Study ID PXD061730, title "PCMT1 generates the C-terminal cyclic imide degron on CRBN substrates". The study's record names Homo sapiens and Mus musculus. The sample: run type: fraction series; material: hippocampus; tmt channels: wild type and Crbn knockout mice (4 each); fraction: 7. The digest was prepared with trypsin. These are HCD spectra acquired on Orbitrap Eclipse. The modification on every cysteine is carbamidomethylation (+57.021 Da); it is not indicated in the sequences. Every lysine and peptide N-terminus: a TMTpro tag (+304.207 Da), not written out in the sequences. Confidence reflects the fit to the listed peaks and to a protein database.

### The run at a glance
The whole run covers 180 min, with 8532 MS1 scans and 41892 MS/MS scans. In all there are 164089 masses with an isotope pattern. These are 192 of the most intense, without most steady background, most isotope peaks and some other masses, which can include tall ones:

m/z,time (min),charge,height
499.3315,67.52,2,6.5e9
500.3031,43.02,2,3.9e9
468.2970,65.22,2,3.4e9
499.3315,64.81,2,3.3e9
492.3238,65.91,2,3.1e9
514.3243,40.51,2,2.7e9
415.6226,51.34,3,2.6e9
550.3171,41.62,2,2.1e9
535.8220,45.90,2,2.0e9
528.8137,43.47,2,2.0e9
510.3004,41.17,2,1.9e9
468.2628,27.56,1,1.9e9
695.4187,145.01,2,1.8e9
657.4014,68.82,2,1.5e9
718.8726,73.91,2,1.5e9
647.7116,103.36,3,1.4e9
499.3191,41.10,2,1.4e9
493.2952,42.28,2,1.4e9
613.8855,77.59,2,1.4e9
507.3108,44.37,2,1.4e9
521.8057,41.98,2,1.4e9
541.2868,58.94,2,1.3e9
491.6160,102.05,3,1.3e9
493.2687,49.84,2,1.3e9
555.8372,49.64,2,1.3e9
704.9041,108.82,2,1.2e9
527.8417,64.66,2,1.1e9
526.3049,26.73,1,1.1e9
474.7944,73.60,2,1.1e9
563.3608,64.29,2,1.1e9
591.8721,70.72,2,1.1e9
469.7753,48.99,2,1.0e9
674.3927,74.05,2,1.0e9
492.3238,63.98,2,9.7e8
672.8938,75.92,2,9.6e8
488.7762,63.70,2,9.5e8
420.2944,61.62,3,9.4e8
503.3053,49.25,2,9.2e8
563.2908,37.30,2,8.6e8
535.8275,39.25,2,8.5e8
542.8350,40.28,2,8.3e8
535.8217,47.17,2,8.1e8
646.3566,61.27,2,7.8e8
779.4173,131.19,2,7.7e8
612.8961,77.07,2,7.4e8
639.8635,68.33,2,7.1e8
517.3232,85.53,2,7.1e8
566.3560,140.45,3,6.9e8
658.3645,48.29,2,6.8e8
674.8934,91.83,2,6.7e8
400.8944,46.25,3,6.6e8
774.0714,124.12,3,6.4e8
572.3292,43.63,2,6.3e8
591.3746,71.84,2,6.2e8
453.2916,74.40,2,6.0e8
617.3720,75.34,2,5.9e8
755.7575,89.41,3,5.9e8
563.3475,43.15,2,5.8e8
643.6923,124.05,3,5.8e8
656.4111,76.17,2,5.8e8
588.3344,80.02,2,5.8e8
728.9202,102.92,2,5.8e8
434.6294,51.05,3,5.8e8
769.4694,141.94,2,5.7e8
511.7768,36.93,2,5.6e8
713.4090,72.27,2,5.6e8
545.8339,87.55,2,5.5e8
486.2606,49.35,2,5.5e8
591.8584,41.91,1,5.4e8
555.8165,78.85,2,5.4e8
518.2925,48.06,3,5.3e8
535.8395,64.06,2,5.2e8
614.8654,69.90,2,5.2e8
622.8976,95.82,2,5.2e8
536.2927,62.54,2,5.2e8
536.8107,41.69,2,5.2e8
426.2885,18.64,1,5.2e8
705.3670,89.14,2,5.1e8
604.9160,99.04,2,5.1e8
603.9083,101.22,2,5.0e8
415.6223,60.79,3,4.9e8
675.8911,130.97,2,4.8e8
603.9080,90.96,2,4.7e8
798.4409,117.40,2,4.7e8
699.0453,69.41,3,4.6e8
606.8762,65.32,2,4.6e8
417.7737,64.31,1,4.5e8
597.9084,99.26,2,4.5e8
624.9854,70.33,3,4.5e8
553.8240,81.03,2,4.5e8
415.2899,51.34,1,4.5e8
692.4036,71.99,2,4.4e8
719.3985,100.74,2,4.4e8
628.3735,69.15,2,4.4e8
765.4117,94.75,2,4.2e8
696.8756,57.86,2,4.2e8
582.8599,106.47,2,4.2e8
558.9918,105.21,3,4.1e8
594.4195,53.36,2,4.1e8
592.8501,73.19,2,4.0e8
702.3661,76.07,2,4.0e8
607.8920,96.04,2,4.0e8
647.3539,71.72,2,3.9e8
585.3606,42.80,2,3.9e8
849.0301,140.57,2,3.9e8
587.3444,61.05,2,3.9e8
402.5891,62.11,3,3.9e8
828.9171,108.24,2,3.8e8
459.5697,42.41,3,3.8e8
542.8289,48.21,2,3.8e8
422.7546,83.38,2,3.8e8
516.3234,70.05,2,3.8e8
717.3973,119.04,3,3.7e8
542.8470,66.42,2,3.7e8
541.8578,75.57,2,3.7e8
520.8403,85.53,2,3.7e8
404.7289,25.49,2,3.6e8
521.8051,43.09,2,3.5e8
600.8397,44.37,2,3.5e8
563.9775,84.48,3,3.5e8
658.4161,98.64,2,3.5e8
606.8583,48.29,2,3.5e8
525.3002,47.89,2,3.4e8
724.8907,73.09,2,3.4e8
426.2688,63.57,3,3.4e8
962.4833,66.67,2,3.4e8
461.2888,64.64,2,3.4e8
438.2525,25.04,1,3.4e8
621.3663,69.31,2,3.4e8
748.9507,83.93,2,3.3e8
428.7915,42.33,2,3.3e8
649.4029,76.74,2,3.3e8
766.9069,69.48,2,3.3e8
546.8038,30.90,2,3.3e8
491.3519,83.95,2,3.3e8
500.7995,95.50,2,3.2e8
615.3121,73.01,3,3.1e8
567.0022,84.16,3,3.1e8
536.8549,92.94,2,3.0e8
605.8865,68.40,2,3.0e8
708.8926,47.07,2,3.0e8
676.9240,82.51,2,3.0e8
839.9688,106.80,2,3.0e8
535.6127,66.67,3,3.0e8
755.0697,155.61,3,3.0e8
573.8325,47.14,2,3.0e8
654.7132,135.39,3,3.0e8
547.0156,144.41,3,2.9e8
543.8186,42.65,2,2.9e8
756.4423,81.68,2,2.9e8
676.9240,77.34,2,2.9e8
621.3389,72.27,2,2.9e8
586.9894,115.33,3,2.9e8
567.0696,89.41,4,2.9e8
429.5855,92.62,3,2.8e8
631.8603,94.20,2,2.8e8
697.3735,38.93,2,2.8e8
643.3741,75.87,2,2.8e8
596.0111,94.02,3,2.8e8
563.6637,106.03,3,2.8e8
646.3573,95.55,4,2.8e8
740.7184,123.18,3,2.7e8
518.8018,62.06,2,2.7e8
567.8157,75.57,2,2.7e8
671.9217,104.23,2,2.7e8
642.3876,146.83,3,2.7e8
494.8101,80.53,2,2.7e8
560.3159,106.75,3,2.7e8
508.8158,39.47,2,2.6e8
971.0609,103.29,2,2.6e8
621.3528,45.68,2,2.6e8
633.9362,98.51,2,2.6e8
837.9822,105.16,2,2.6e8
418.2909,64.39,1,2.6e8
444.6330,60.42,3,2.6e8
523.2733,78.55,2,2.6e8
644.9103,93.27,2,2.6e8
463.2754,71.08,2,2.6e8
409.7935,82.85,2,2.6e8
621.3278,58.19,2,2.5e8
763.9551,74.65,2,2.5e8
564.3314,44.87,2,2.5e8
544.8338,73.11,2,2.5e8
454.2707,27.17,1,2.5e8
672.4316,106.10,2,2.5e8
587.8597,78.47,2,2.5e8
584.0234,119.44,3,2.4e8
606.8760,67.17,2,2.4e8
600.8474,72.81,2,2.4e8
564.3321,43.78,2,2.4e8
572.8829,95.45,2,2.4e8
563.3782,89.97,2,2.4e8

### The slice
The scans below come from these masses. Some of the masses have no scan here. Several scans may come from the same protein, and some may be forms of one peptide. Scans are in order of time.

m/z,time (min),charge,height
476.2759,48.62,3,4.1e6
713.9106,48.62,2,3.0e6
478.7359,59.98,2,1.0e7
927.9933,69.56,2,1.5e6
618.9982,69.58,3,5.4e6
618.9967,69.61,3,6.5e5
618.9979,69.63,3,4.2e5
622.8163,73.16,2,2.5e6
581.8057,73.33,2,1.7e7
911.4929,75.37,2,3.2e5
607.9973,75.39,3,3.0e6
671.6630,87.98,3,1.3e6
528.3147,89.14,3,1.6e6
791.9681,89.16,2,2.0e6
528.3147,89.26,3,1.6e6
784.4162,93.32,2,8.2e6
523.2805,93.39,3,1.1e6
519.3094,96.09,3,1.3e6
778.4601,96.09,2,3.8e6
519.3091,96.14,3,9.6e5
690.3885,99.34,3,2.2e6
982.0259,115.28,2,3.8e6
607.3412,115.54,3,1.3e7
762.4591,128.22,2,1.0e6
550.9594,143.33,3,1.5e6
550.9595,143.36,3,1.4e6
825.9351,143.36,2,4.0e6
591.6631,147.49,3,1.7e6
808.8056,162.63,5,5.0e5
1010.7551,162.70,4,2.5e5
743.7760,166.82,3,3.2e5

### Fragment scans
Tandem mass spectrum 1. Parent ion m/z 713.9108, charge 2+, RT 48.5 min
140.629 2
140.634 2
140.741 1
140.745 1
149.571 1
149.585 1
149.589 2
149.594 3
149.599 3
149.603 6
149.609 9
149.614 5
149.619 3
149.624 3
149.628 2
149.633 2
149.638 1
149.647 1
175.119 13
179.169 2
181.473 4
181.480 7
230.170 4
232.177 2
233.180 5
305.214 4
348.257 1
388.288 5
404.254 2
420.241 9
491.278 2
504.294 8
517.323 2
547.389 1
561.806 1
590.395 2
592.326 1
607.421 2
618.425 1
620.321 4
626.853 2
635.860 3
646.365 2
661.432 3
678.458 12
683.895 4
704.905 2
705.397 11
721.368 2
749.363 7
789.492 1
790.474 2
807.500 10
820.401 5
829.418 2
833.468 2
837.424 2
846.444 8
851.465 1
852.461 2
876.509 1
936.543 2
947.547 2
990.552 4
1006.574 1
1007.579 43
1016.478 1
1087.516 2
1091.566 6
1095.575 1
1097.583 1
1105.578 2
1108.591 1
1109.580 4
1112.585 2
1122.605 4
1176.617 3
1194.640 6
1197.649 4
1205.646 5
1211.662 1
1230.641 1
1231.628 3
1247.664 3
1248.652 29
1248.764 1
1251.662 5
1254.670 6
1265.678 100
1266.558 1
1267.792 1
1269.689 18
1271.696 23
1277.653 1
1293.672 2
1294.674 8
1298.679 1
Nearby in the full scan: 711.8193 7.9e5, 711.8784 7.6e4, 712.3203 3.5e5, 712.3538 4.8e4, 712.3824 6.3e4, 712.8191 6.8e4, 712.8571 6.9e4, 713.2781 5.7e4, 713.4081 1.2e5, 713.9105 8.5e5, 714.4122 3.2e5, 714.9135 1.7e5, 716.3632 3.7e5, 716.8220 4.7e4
Labelled peaks: y1 = 175.119 | cleaved tag = 305.214 | y4 2+ = 404.254 | b1 = 420.241 | b2 = 491.278 | y6 2+ = 504.294 | y2-NH3 = 590.395 | a3 = 592.326 | y2 = 607.421 | b3 = 620.321 | b6 2+ = 626.853 | y3-NH3 = 661.432 | y3 = 678.458 | precursor-H2O 2+ = 704.905 | precursor-NH3 2+ = 705.397 | a4 = 721.368 | b4 = 749.363 | y4-H2O = 789.492 | y4-NH3 = 790.474 | y4 = 807.500 | b5 = 820.401 | y5 = 936.543 | y6-NH3 = 990.552 | y6 = 1007.579
Top hit: DAEEAKR
Certainty: 99%
From: Aspartate aminotransferase, mitochondrial (Got2, P05202)

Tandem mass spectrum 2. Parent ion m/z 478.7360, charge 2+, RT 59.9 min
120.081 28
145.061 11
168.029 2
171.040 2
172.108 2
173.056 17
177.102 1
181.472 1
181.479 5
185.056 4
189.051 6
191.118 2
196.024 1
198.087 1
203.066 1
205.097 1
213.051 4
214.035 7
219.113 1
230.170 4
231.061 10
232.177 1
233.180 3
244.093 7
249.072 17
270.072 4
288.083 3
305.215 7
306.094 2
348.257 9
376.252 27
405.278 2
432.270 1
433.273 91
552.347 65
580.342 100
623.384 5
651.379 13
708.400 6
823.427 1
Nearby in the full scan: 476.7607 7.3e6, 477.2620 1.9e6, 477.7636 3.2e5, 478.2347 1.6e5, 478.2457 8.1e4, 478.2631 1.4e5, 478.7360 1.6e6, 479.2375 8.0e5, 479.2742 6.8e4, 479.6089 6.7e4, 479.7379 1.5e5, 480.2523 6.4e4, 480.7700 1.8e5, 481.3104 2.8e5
Labelled peaks: F immonium = 120.081 | internal GD-CO = 145.061 | internal GD = 173.056 | internal GF-CO = 177.102 | internal FA-CO = 191.118 | internal GF = 205.097 | internal FA = 219.113 | y2-H2O = 231.061 | internal AGD = 244.093 | y2 = 249.072 | y3-H2O = 288.083 | cleaved tag = 305.215 | y3 = 306.094 | a1 = 348.257 | b1 = 376.252 | a2 = 405.278 | b2 = 433.273 | a3 = 552.347 | b3 = 580.342 | a4 = 623.384 | b4 = 651.379 | b5 = 708.400 | b6 = 823.427
Top hit: AGFAGDD
Certainty: 98%
From: Actin, cytoplasmic 1 (Actb, P60710) (or a close relative)

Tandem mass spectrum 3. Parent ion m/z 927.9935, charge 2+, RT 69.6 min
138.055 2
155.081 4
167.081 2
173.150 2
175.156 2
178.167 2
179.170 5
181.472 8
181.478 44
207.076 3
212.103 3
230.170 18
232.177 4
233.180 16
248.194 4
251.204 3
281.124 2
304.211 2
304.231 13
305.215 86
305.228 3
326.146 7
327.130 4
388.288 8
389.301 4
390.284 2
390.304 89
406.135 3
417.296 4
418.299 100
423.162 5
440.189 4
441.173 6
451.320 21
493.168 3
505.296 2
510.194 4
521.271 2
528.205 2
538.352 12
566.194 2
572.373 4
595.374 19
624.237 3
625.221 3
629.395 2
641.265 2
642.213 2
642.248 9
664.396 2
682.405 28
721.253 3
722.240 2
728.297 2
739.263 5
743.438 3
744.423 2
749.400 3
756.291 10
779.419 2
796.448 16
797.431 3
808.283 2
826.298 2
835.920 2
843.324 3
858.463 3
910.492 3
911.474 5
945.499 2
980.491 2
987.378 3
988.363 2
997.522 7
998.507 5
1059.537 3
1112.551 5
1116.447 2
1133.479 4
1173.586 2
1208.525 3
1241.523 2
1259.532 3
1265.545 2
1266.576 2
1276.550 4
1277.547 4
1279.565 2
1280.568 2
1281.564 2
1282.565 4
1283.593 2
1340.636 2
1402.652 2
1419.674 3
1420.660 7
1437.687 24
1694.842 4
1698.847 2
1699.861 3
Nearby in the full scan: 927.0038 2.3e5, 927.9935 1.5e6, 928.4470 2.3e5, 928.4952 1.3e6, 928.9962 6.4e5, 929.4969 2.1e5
Labelled peaks: internal PG = 155.081 | internal PGG = 212.103 | cleaved tag = 305.215 | internal PGGN = 326.146 | a1 = 390.304 | b1 = 418.299 | internal PGGNN(deam) = 441.173 | y1 = 451.320 | internal PGGNN(deam)S = 528.205 | y2 = 538.352 | b3 = 572.373 | y3 = 595.374 | b4 = 629.395 | y4-H2O = 664.396 | y4 = 682.405 | b5 = 743.438 | y5-NH3 = 779.419 | y5 = 796.448 | b6 = 858.463 | y6 = 910.492 | b7 = 945.499 | y7-NH3 = 980.491 | y7 = 997.522 | b8 = 1059.537 | y8 = 1112.551 | b9 = 1173.586 | y11 = 1340.636 | y12-H2O = 1419.674 | y12-NH3 = 1420.660 | y12 = 1437.687
Top hit: LPGGNN(deam)SNNSGSK
Certainty: 95%
From: Catenin delta-2 (Ctnnd2, O35927)

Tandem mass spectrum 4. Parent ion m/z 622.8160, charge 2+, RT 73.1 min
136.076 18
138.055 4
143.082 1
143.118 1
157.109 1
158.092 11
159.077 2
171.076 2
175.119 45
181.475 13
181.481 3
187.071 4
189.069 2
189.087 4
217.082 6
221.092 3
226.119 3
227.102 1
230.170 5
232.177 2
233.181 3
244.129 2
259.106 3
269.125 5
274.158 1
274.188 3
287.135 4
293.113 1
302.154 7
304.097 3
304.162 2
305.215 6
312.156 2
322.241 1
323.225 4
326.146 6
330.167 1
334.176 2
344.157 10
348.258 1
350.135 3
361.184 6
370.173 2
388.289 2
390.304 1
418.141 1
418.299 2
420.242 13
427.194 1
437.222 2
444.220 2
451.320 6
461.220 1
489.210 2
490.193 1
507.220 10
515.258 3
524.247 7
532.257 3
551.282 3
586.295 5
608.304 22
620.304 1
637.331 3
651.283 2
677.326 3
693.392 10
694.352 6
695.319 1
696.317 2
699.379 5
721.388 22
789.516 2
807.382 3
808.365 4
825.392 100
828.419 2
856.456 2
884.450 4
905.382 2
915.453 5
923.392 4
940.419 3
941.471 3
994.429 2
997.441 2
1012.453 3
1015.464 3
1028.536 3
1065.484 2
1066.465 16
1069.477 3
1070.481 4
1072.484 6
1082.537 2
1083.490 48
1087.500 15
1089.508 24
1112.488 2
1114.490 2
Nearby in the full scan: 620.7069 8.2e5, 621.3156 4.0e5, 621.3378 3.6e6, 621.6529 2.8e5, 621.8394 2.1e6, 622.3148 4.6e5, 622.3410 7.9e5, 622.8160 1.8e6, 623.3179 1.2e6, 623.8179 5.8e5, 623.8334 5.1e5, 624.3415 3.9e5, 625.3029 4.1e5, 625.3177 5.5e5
Labelled peaks: Y immonium = 136.076 | y1-H2O = 157.109 | y1-NH3 = 158.092 | internal GE-CO = 159.077 | y1 = 175.119 | internal GE = 187.071 | internal MG = 189.069 | internal YG = 221.092 | y2-NH3 = 287.135 | internal MGL = 302.154 | y2 = 304.162 | cleaved tag = 305.215 | internal GLY = 334.176 | y3-NH3 = 344.157 | internal YGE = 350.135 | y3 = 361.184 | b1 = 420.242 | y4-NH3 = 507.220 | y4 = 524.247 | b2 = 551.282 | b3 = 608.304 | y5-NH3 = 620.304 | y5 = 637.331 | y6-NH3 = 677.326 | a4 = 693.392 | y6 = 694.352 | b4 = 721.388 | y7-H2O = 807.382 | y7-NH3 = 808.365 | y7 = 825.392 | a5 = 856.456 | b5 = 884.450 | b6 = 941.471
Top hit: N(deam)MGLYGER
Certainty: 99%
From: Aspartate aminotransferase, mitochondrial (Got2, P05202)

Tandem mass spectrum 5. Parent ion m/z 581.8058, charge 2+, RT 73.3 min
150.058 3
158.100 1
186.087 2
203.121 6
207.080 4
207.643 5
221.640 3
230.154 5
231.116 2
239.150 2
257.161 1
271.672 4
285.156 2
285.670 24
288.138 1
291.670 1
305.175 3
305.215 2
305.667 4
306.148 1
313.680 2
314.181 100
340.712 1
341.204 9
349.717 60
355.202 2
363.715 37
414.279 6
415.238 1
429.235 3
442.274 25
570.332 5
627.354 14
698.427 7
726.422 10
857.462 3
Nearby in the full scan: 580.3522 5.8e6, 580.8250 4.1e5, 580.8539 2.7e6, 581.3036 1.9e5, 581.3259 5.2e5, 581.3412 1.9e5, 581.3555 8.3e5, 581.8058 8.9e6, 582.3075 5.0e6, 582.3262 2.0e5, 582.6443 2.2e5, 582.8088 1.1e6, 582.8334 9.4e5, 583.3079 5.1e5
Labelled peaks: y1 = 150.058 | y2 = 207.080 | internal QGV = 285.156 | y3-H2O = 288.138 | cleaved tag = 305.215 | y3 = 306.148 | b4-NH3 2+ = 355.202 | b4 2+ = 363.715 | a1 = 414.279 | b5 2+ = 429.235 | b1 = 442.274 | b2 = 570.332 | b3 = 627.354 | a4 = 698.427 | b4 = 726.422 | b5 = 857.462
Top hit: HQGVMVGM
Certainty: 99%
From: Actin, cytoplasmic 1 (Actb, P60710) (or a close relative)

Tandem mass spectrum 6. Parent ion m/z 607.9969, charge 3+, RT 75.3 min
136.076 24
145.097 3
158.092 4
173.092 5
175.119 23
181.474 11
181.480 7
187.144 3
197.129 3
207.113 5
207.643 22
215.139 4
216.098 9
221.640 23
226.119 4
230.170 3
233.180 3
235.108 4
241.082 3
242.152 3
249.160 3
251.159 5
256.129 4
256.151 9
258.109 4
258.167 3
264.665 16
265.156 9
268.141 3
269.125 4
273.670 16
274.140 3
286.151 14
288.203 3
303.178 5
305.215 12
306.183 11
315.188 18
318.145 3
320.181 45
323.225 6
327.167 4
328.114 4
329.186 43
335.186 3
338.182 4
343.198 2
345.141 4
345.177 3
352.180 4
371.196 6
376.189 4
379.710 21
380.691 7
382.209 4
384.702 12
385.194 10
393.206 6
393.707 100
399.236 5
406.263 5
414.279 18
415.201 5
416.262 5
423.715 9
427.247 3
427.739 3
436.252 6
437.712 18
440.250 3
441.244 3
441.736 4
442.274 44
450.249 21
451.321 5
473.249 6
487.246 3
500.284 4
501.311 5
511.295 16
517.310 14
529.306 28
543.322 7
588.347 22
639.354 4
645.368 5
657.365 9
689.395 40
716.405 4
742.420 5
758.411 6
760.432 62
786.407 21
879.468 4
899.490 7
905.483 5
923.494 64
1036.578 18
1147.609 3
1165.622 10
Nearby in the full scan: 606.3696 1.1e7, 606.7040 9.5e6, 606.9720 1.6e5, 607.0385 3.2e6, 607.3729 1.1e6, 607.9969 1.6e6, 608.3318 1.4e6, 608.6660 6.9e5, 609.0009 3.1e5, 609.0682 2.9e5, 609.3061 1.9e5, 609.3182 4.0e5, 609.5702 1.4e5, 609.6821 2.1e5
Labelled peaks: Y immonium = 136.076 | internal AT-CO = 145.097 | y1-NH3 = 158.092 | internal AT = 173.092 | y1 = 175.119 | internal TL-CO = 187.144 | internal TL-H2O = 197.129 | internal YA-CO = 207.113 | internal TL = 215.139 | internal SQ = 216.098 | b1 2+ = 221.640 | internal YA = 235.108 | internal LQ = 242.152 | internal TAT-H2O = 256.129 | b2-H2O 2+ = 256.151 | internal QE = 258.109 | b2 2+ = 265.156 | internal TAT = 274.140 | y2-NH3 = 286.151 | y2 = 303.178 | cleaved tag = 305.215 | b3-H2O 2+ = 320.181 | b3 2+ = 329.186 | internal TLQ = 343.198 | internal SQE = 345.141 | internal ATAT = 345.177 | internal QEL = 371.196 | b4-H2O 2+ = 384.702 | b4-NH3 2+ = 385.194 | b4 2+ = 393.707 | y3-NH3 = 399.236 | a1 = 414.279 | y3 = 416.262 | b5-H2O 2+ = 441.244 | b5-NH3 2+ = 441.736 | b1 = 442.274 | b5 2+ = 450.249 | y4-NH3 = 500.284 | a2 = 501.311 | b2-H2O = 511.295 | y4 = 517.310 | b2 = 529.306 | y5 = 588.347 | b3-H2O = 639.354 | b3 = 657.365 | y6 = 689.395 | y7-H2O = 742.420 | a4 = 758.411 | y7 = 760.432 | b4 = 786.407 | b5 = 899.490 | y8-H2O = 905.483 | y8 = 923.494 | y9 = 1036.578 | y10-H2O = 1147.609 | y10 = 1165.622
Top hit: HSQELYATATLQR
Certainty: 99%
From: Catenin delta-2 (Ctnnd2, O35927)

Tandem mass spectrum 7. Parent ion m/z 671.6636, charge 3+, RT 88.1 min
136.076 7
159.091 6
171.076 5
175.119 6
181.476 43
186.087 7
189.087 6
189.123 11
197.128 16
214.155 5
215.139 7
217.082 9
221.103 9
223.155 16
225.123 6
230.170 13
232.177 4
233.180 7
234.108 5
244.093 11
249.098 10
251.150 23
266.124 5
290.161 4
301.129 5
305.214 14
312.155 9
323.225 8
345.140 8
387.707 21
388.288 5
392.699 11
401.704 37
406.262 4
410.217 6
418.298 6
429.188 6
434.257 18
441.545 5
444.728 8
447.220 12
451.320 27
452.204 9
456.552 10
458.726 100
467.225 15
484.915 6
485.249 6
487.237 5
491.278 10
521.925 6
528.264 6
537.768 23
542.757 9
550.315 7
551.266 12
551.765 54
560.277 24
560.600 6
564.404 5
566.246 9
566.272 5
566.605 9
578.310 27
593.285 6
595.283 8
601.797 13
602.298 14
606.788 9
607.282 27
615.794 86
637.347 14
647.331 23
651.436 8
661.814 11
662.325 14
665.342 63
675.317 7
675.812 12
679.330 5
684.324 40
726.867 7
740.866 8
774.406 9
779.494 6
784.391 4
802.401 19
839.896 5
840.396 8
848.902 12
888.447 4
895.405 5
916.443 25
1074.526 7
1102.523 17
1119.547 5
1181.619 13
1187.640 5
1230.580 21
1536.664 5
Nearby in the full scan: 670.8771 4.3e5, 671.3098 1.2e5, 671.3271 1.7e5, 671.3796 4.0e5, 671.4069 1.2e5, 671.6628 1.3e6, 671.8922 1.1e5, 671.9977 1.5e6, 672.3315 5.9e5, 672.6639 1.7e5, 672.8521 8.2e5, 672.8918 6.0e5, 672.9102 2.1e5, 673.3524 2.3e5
Labelled peaks: W immonium = 159.091 | internal TD-CO = 189.087 | y2 = 189.123 | internal IT-H2O = 197.128 | internal IT = 215.139 | internal TD = 217.082 | internal HI-CO = 223.155 | internal DQ = 244.093 | internal HI = 251.150 | internal QH = 266.124 | internal NW = 301.129 | cleaved tag = 305.214 | internal TDQ = 345.140 | b5-H2O 2+ = 392.699 | b5 2+ = 401.704 | a1 = 406.262 | internal NWQ = 429.188 | b1 = 434.257 | internal WQH = 452.204 | b6 2+ = 458.726 | internal HITD = 467.225 | b2 = 491.278 | b7-H2O 2+ = 542.757 | a3 = 550.315 | b7 2+ = 551.765 | internal HNWQ = 566.246 | b3 = 578.310 | b8-H2O 2+ = 606.788 | b8-NH3 2+ = 607.282 | b8 2+ = 615.794 | a4 = 637.347 | b4-H2O = 647.331 | b4 = 665.342 | b9-H2O 2+ = 675.317 | b9-NH3 2+ = 675.812 | b9 2+ = 684.324 | b10 2+ = 740.866 | a5 = 774.406 | b5-H2O = 784.391 | b5 = 802.401 | b12-H2O 2+ = 839.896 | b12-NH3 2+ = 840.396 | b12 2+ = 848.902 | a6 = 888.447 | b6 = 916.443 | a7 = 1074.526 | b7 = 1102.523 | b8 = 1230.580
Top hit: EGSSHNWQHITDQIG
Certainty: 99%
From: Aspartate aminotransferase, mitochondrial (Got2, P05202)

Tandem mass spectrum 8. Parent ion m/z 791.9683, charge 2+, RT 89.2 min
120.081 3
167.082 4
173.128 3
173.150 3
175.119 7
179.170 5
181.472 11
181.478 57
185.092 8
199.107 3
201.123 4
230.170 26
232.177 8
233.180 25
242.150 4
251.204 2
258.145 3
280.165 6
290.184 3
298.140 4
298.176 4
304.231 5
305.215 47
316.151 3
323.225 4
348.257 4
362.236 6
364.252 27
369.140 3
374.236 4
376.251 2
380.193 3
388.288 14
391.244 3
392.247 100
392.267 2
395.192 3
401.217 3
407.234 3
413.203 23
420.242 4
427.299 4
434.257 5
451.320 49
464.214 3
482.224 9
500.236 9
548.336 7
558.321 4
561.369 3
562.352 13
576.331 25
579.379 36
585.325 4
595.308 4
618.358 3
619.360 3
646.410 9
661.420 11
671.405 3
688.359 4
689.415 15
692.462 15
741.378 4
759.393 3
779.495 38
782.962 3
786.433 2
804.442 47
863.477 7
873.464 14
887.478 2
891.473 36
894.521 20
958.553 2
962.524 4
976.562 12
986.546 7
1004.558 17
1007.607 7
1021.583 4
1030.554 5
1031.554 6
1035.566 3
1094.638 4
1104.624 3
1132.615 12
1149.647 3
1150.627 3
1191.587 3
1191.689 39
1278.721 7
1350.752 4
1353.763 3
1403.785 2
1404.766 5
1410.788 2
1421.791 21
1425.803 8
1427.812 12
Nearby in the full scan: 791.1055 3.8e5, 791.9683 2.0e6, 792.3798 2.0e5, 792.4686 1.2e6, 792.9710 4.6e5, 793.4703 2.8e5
Labelled peaks: internal PS-H2O = 167.082 | internal SI-CO = 173.128 | internal PS = 185.092 | internal SI = 201.123 | internal IQ = 242.150 | internal PSI-H2O = 280.165 | internal SID-H2O = 298.140 | internal PSI = 298.176 | cleaved tag = 305.215 | internal SID = 316.151 | a1 = 364.252 | b1 = 392.247 | internal PSID = 413.203 | y1 = 451.320 | internal PSIDS = 500.236 | a3 = 548.336 | b3-H2O = 558.321 | y2-H2O = 561.369 | y2-NH3 = 562.352 | b3 = 576.331 | y2 = 579.379 | a4 = 661.420 | b4-H2O = 671.405 | b4 = 689.415 | y3 = 692.462 | y4 = 779.495 | precursor-H2O 2+ = 782.962 | b5-H2O = 786.433 | b5 = 804.442 | a6 = 863.477 | b6-H2O = 873.464 | b6 = 891.473 | y5 = 894.521 | a7 = 976.562 | b7-H2O = 986.546 | b7 = 1004.558 | y6 = 1007.607 | y7 = 1094.638 | a8 = 1104.624 | b8 = 1132.615 | y8 = 1191.689
Top hit: SPSIDSIQK
Certainty: 99%
From: Catenin delta-2 (Ctnnd2, O35927) (or a close relative)

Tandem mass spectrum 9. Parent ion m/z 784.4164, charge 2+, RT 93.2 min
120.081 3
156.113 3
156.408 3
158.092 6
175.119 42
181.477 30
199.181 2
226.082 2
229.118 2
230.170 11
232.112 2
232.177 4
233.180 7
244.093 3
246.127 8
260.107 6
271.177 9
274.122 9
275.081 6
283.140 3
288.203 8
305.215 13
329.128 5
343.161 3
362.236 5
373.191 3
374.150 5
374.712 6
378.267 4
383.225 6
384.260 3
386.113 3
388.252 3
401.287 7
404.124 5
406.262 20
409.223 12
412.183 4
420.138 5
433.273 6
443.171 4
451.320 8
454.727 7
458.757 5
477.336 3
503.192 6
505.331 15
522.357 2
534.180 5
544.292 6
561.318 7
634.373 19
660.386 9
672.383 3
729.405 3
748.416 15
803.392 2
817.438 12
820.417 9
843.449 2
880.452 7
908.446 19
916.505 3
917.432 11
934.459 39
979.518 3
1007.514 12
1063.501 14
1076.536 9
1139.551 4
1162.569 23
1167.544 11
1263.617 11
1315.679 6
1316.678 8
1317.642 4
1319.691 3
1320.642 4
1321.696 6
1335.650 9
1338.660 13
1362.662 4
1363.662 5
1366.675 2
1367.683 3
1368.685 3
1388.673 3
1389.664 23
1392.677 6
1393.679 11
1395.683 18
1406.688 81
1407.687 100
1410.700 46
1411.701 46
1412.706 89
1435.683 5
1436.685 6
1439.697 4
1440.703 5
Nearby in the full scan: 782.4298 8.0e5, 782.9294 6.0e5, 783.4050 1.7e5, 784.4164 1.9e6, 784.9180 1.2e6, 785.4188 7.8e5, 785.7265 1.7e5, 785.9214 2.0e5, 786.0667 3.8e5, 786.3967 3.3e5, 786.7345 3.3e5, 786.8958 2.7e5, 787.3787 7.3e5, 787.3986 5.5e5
Labelled peaks: y1-NH3 = 158.092 | y1 = 175.119 | y2-NH3 = 271.177 | y2 = 288.203 | cleaved tag = 305.215 | internal VEN = 343.161 | internal VCI = 373.191 | internal NCV = 374.150 | a1 = 378.267 | y3-NH3 = 384.260 | internal ENC-H2O = 386.113 | y3 = 401.287 | internal ENC = 404.124 | b1 = 406.262 | internal CVC = 420.138 | a2 = 477.336 | internal VENC = 503.192 | b2 = 505.331 | internal NCVC = 534.180 | y4-NH3 = 544.292 | y4 = 561.318 | b3 = 634.373 | y5 = 660.386 | b4 = 748.416 | y6-NH3 = 803.392 | y6 = 820.417 | a5 = 880.452 | b5 = 908.446 | y7-NH3 = 917.432 | y7 = 934.459 | a6 = 979.518 | b6 = 1007.514 | y8 = 1063.501 | a7 = 1139.551 | y9 = 1162.569 | b7 = 1167.544
Top hit: TVENCVCILR
Certainty: 99%
From: Catenin delta-2 (Ctnnd2, O35927)

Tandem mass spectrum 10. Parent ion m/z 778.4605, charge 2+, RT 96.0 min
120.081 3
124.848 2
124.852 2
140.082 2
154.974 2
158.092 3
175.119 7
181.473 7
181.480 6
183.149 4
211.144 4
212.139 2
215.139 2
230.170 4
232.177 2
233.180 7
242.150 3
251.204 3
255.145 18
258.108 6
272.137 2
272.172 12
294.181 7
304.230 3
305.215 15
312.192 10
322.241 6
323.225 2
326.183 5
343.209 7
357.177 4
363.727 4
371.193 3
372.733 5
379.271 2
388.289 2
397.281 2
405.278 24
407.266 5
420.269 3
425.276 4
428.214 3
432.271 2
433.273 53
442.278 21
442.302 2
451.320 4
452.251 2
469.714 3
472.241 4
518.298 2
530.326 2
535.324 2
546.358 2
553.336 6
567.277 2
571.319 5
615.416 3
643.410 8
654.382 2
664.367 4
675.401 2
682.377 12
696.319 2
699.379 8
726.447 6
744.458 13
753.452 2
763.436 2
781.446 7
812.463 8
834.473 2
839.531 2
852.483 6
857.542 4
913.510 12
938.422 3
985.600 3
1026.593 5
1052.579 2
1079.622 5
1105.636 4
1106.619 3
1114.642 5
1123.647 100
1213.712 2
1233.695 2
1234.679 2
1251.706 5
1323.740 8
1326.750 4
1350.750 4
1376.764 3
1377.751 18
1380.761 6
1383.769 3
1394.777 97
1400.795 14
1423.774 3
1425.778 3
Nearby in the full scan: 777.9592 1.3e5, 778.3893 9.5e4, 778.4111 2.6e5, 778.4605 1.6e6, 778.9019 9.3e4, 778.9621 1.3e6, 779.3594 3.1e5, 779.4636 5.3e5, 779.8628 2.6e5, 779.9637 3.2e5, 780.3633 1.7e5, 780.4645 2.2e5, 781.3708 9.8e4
Labelled peaks: y1-NH3 = 158.092 | y1 = 175.119 | internal PL-CO = 183.149 | internal PL = 211.144 | internal LT = 215.139 | internal IQ = 242.150 | y2-NH3 = 255.145 | internal QE = 258.108 | y2 = 272.172 | internal PLT-H2O = 294.181 | cleaved tag = 305.215 | internal PLT = 312.192 | y3-NH3 = 326.183 | y3 = 343.209 | internal QEV = 357.177 | internal IQE = 371.193 | a1 = 405.278 | internal PLTI = 425.276 | internal QEVA = 428.214 | b1 = 433.273 | y4 = 442.278 | internal TIQE = 472.241 | b2 = 530.326 | internal PLTIQ = 553.336 | y5 = 571.319 | a3 = 615.416 | b3 = 643.410 | internal PLTIQE = 682.377 | y6 = 699.379 | b4-H2O = 726.447 | b4 = 744.458 | y7 = 812.463 | b5-H2O = 839.531 | b5 = 857.542 | y8 = 913.510 | b6 = 985.600 | y9 = 1026.593 | y10-H2O = 1105.636 | y10-NH3 = 1106.619 | b7 = 1114.642 | y10 = 1123.647 | b8 = 1213.712
Top hit: QPLTIQEVAPR
Certainty: 99%
From: Quinone oxidoreductase-like protein 2 (Cryzl2, Q3UNZ8)

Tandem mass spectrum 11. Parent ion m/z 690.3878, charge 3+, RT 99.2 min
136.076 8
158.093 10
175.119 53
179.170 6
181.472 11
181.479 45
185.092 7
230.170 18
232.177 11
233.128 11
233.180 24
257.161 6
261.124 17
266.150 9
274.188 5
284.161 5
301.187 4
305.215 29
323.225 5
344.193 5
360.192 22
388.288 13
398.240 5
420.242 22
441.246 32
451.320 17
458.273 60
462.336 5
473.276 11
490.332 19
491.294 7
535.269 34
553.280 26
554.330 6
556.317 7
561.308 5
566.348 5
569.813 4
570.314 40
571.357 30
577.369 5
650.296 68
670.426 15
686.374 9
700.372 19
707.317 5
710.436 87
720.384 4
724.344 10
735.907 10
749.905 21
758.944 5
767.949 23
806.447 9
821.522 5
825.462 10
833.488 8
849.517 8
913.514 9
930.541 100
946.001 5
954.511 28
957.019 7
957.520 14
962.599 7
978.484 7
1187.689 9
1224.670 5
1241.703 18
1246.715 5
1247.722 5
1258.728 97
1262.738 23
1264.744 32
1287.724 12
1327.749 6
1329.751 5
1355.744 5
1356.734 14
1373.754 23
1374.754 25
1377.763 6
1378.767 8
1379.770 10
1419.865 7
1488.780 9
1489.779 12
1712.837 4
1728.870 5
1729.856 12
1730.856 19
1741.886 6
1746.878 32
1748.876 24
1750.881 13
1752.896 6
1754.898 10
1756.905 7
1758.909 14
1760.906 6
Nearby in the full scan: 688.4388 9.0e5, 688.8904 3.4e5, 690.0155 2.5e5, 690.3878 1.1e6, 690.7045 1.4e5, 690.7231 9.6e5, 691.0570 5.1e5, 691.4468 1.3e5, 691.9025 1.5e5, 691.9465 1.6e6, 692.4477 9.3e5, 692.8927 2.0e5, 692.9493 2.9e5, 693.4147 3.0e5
Labelled peaks: Y immonium = 136.076 | y1-NH3 = 158.093 | y1 = 175.119 | internal PS = 185.092 | internal PY-CO = 233.128 | y2-NH3 = 257.161 | internal PY = 261.124 | internal PSV-H2O = 266.150 | y2 = 274.188 | internal PSV = 284.161 | cleaved tag = 305.215 | y3-NH3 = 344.193 | internal PYV = 360.192 | b1 = 420.242 | y4-NH3 = 441.246 | y4 = 458.273 | internal GK-CO = 462.336 | internal PYVL = 473.276 | internal GK = 490.332 | b2 = 535.269 | y5-NH3 = 554.330 | b5-H2O 2+ = 561.308 | b5 2+ = 570.314 | y5 = 571.357 | b3 = 650.296 | y6 = 670.426 | b7 2+ = 700.372 | b4 = 707.317 | y10 2+ = 710.436 | internal DN(deam)GK = 720.384 | b8 2+ = 749.905 | y11-H2O 2+ = 758.944 | y11 2+ = 767.949 | b9 2+ = 806.447 | y12 2+ = 825.462 | y7 = 833.488 | y8-NH3 = 913.514 | y8 = 930.541 | y10 = 1419.865
Top hit: DDN(deam)GKPYVLPSVR
Certainty: 99%
From: Aspartate aminotransferase, mitochondrial (Got2, P05202)

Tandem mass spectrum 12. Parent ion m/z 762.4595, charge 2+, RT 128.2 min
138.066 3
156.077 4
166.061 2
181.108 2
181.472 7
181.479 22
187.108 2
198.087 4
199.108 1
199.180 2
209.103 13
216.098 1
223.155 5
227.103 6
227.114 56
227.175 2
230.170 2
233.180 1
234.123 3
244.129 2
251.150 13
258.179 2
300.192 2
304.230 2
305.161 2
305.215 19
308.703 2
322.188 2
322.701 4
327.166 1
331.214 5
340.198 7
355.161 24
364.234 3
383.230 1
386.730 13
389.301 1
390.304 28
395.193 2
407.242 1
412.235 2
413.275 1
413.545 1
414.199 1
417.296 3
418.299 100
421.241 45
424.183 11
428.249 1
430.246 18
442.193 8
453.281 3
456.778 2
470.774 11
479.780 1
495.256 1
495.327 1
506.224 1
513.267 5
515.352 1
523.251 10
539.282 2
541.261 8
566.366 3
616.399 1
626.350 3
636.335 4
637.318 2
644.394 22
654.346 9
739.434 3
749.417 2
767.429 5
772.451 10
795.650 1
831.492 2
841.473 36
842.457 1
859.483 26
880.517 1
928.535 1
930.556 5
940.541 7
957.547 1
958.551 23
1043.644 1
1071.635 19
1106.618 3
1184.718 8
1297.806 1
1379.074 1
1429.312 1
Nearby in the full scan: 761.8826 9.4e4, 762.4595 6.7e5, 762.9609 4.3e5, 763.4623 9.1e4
Labelled peaks: internal SV = 187.108 | internal QS-H2O = 198.087 | internal PE-CO = 199.108 | internal LL-CO = 199.180 | y2-H2O = 209.103 | internal QS = 216.098 | internal LH-CO = 223.155 | internal PE = 227.103 | y2 = 227.114 | internal LL = 227.175 | internal LH = 251.150 | internal SVL = 300.192 | cleaved tag = 305.215 | y3-H2O = 322.188 | y3 = 340.198 | internal PEQ = 355.161 | internal LLH = 364.234 | a1 = 390.304 | internal SVLL = 413.275 | b1 = 418.299 | internal QSVL = 428.249 | internal PEQS = 442.193 | y4 = 453.281 | b2 = 515.352 | internal PEQSV = 541.261 | y5 = 566.366 | a3 = 616.399 | b3 = 644.394 | internal PEQSVL = 654.346 | b4 = 772.451 | a5 = 831.492 | b5-H2O = 841.473 | b5-NH3 = 842.457 | b5 = 859.483 | y8 = 880.517 | a6 = 930.556 | b6-H2O = 940.541 | b6 = 958.551 | a7 = 1043.644 | b7 = 1071.635 | y10 = 1106.618 | b8 = 1184.718 | b9 = 1297.806
Top hit: IPEQSVLLLHA
Certainty: 99%
From: Aspartate aminotransferase, mitochondrial (Got2, P05202)

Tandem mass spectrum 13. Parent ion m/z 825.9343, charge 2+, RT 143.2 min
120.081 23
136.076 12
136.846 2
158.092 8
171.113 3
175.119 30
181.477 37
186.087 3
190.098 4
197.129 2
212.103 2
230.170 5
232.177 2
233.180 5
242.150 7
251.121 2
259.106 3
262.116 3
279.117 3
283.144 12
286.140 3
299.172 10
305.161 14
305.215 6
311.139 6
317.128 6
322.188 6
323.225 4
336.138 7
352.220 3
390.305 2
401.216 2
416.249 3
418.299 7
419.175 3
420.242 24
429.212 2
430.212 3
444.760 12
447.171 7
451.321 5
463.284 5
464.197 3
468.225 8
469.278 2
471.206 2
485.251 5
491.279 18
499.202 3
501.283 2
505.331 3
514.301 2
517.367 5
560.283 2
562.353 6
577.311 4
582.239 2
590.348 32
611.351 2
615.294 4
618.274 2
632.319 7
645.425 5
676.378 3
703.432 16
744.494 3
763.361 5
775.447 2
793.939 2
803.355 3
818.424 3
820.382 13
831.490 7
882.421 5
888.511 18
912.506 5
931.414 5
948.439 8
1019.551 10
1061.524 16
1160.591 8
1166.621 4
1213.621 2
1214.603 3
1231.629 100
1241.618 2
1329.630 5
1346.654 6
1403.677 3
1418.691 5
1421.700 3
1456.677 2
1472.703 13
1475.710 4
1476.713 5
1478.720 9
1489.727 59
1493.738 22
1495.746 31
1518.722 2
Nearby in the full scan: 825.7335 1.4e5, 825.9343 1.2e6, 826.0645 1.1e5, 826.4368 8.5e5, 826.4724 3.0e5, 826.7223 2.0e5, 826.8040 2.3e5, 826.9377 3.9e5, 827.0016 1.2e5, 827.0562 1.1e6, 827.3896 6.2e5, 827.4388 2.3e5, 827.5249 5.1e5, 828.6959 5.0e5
Labelled peaks: F immonium = 120.081 | Y immonium = 136.076 | y1-NH3 = 158.092 | internal AV = 171.113 | y1 = 175.119 | internal QG = 186.087 | internal LQ = 242.150 | internal MF-CO = 251.121 | internal MF = 279.117 | internal FY-CO = 283.144 | internal LQG = 299.172 | y2-NH3 = 305.161 | cleaved tag = 305.215 | internal FY = 311.139 | internal QGM = 317.128 | y2 = 322.188 | internal GMF = 336.138 | b1 = 420.242 | internal LQGM = 430.212 | a2 = 463.284 | internal QGMF = 464.197 | y3-NH3 = 468.225 | y3 = 485.251 | b2 = 491.279 | internal GMFY = 499.202 | a3 = 562.353 | b3 = 590.348 | y4-NH3 = 615.294 | y4 = 632.319 | b4 = 703.432 | y5 = 763.361 | y6-NH3 = 803.355 | y6 = 820.382 | b5 = 831.490 | b6 = 888.511 | y7-NH3 = 931.414 | y7 = 948.439 | b7 = 1019.551 | y8 = 1061.524 | y9 = 1160.591 | b8 = 1166.621 | y10-NH3 = 1214.603 | y10 = 1231.629
Top hit: DAVLQGMFYFR
Certainty: 99%
From: Glutamate--cysteine ligase catalytic subunit (Gclc, P97494)

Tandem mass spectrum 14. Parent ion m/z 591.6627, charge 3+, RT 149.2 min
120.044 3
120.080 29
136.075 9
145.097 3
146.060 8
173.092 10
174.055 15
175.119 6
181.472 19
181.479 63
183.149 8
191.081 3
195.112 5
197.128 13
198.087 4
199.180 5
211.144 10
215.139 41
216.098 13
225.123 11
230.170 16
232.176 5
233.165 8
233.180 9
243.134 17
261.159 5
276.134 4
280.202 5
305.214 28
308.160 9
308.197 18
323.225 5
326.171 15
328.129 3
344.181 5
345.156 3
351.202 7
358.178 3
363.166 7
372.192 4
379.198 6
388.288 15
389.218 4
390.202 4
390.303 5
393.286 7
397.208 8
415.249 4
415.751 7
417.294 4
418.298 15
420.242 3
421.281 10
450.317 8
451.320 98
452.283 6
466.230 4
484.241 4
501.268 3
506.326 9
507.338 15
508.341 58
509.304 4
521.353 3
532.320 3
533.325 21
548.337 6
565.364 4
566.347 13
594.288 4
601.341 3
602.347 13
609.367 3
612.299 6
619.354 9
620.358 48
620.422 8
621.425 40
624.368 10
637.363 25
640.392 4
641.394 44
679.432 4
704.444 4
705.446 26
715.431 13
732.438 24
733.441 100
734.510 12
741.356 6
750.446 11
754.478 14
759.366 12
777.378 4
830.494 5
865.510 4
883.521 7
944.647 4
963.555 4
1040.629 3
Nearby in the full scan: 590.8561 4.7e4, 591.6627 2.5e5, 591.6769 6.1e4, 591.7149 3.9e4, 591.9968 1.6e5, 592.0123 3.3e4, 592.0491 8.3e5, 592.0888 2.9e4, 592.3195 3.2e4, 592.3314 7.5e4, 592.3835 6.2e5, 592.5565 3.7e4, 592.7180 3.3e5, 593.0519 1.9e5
Labelled peaks: none
Top hit: no reliable match

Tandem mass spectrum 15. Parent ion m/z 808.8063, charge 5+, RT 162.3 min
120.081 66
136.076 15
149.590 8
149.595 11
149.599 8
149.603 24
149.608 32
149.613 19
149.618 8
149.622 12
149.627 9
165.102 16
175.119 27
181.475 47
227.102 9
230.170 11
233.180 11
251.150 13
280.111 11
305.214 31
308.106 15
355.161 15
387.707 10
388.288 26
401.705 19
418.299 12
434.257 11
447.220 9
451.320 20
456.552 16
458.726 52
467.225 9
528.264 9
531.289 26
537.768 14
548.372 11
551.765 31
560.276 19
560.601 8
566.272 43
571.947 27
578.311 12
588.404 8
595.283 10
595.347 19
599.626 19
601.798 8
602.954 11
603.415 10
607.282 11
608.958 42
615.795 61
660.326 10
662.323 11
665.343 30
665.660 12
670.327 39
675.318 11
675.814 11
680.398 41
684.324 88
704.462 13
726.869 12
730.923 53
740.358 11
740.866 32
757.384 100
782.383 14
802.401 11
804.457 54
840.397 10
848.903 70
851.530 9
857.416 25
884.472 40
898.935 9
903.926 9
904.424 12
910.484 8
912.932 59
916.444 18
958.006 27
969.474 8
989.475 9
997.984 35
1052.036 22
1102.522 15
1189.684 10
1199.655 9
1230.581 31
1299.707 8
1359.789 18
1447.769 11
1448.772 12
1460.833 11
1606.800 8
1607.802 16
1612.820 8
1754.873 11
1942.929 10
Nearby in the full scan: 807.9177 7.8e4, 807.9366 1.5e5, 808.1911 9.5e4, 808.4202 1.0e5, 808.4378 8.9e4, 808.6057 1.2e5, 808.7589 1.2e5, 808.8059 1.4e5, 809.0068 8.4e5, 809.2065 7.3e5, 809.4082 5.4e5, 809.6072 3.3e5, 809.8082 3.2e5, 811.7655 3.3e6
Against scan 7, the neutral mass is about 2027.03 Da heavier. The peaks in common include scan 7's b6 2+, b7, b7 2+, b8, b8 2+, b9 2+, b10 2+ and b12 2+.
Labelled peaks: F immonium = 120.081 | y1 = 175.119 | internal PE = 227.102 | internal HI = 251.150 | internal FC-CO = 280.111 | cleaved tag = 305.214 | internal FC = 308.106 | internal PEQ = 355.161 | b5 2+ = 401.705 | b1 = 434.257 | b9 3+ = 456.552 | b6 2+ = 458.726 | internal HITD = 467.225 | y4 = 531.289 | b7 2+ = 551.765 | b12 3+ = 566.272 | b3 = 578.311 | y7 2+ = 595.347 | internal GLK = 603.415 | b8-NH3 2+ = 607.282 | b13 3+ = 608.958 | b8 2+ = 615.795 | y5 = 660.326 | b4 = 665.343 | b15 3+ = 665.660 | b9-H2O 2+ = 675.318 | b9-NH3 2+ = 675.814 | y9 2+ = 680.398 | b9 2+ = 684.324 | internal TGLK = 704.462 | y10 2+ = 730.923 | y6-NH3 = 740.358 | b10 2+ = 740.866 | y6 = 757.384 | b11-H2O 2+ = 782.383 | b5 = 802.401 | y11 2+ = 804.457 | b12-NH3 2+ = 840.397 | b12 2+ = 848.903 | y12 2+ = 884.472 | b13-H2O 2+ = 903.926 | b13-NH3 2+ = 904.424 | b13 2+ = 912.932 | b6 = 916.444 | y13 2+ = 958.006 | b14 2+ = 969.474 | b15-NH3 2+ = 989.475 | b15 2+ = 997.984 | y15 2+ = 1052.036 | b7 = 1102.522 | y7 = 1189.684 | b8 = 1230.581 | y9 = 1359.789 | y10 = 1460.833
Top hit: EGSSHNWQHITDQIGMFCFTGLKPEQVER
Certainty: 99%
From: Aspartate aminotransferase, mitochondrial (Got2, P05202)

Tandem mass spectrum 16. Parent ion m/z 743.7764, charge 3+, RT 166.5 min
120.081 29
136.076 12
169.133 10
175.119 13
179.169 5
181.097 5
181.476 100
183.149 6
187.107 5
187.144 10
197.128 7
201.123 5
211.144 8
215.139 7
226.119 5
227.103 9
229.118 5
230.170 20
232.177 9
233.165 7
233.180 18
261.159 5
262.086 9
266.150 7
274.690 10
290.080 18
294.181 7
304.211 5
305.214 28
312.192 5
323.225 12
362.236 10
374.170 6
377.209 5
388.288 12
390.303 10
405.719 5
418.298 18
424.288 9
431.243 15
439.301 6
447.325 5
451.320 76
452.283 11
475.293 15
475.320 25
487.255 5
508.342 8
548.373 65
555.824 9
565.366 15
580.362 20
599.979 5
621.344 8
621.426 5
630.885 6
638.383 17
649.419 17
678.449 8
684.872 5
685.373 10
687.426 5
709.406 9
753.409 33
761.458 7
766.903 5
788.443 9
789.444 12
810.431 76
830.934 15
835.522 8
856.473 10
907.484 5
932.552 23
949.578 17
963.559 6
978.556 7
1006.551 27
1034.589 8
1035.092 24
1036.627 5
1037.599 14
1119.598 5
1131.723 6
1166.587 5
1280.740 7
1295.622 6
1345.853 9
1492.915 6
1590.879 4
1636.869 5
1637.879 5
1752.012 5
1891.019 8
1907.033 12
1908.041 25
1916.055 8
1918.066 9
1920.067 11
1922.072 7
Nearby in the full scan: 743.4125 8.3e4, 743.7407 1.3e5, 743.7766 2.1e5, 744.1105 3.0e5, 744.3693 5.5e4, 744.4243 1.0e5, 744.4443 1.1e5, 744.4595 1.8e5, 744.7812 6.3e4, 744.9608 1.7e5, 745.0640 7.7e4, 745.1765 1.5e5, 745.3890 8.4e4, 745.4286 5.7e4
Labelled peaks: F immonium = 120.081 | internal PLT-H2O = 294.181 | cleaved tag = 305.214 | internal PLT = 312.192 | a1 = 390.303 | b1 = 418.298 | y1 = 451.320 | b5 2+ = 475.293 | b2 = 565.366 | y2 = 580.362 | b8 2+ = 630.885 | b3 = 678.449 | b9 2+ = 687.426 | y3 = 709.406 | y4 = 856.473 | b5-NH3 = 932.552 | b5 = 949.578 | y8 = 1280.740
Top hit: LFIRDPLTLFEEK
Certainty: 99%
From: Glutamate--cysteine ligase catalytic subunit (Gclc, P97494)

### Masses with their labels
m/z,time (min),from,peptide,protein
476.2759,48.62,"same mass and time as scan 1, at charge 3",DAEEAKR,Got2
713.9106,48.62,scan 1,DAEEAKR,Got2
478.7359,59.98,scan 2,AGFAGDD,Actb (or a close relative)
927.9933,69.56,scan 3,LPGGNN(deam)SNNSGSK,Ctnnd2
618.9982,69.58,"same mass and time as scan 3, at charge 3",LPGGNN(deam)SNNSGSK,Ctnnd2
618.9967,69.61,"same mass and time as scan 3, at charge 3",LPGGNN(deam)SNNSGSK,Ctnnd2
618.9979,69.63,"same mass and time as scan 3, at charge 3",LPGGNN(deam)SNNSGSK,Ctnnd2
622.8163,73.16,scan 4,N(deam)MGLYGER,Got2
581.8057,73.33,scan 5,HQGVMVGM,Actb (or a close relative)
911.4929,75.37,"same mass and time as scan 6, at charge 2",HSQELYATATLQR,Ctnnd2
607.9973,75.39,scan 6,HSQELYATATLQR,Ctnnd2
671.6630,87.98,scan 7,EGSSHNWQHITDQIG,Got2
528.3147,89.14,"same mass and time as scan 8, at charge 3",SPSIDSIQK,Ctnnd2 (or a close relative)
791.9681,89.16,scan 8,SPSIDSIQK,Ctnnd2 (or a close relative)
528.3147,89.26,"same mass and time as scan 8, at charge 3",SPSIDSIQK,Ctnnd2 (or a close relative)
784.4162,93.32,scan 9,TVENCVCILR,Ctnnd2
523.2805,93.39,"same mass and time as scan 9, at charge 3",TVENCVCILR,Ctnnd2
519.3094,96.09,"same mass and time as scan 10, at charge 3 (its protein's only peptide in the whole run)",QPLTIQEVAPR,Cryzl2 (rests on one peptide)
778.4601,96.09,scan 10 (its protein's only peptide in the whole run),QPLTIQEVAPR,Cryzl2 (rests on one peptide)
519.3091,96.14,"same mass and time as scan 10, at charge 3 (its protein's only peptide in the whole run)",QPLTIQEVAPR,Cryzl2 (rests on one peptide)
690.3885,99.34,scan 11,DDN(deam)GKPYVLPSVR,Got2
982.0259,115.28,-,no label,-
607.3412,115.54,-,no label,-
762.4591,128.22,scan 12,IPEQSVLLLHA,Got2
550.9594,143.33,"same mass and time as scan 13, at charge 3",DAVLQGMFYFR,Gclc
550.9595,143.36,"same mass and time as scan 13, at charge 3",DAVLQGMFYFR,Gclc
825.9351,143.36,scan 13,DAVLQGMFYFR,Gclc
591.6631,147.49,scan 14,no label,-
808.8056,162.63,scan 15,EGSSHNWQHITDQIGMFCFTGLKPEQVER,Got2
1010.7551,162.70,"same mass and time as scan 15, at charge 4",EGSSHNWQHITDQIGMFCFTGLKPEQVER,Got2
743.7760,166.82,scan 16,LFIRDPLTLFEEK,Gclc

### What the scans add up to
- Scans 1, 4, 7, 11, 12 and 15: 6 peptides of Aspartate aminotransferase, mitochondrial (Got2, P05202). These scans cover residues 69-81, 201-211, 280-287, 297-303 and 365-393 of its 430 residues.
- Scans 2 and 5: 2 peptides of Actin, cytoplasmic 1 (Actb, P60710). These scans cover residues 19-25 and 40-47 of its 375 residues. Each could also come from a close relative.
- Scans 3, 6, 8 and 9: 4 peptides of Catenin delta-2 (Ctnnd2, O35927). These scans cover residues 372-384, 529-537, 757-766 and 963-975 of its 1247 residues. 1 of the peptides could also come from a close relative.
- Scans 13 and 16: 2 peptides of Glutamate--cysteine ligase catalytic subunit (Gclc, P97494). These scans cover residues 374-386 and 477-487 of its 637 residues.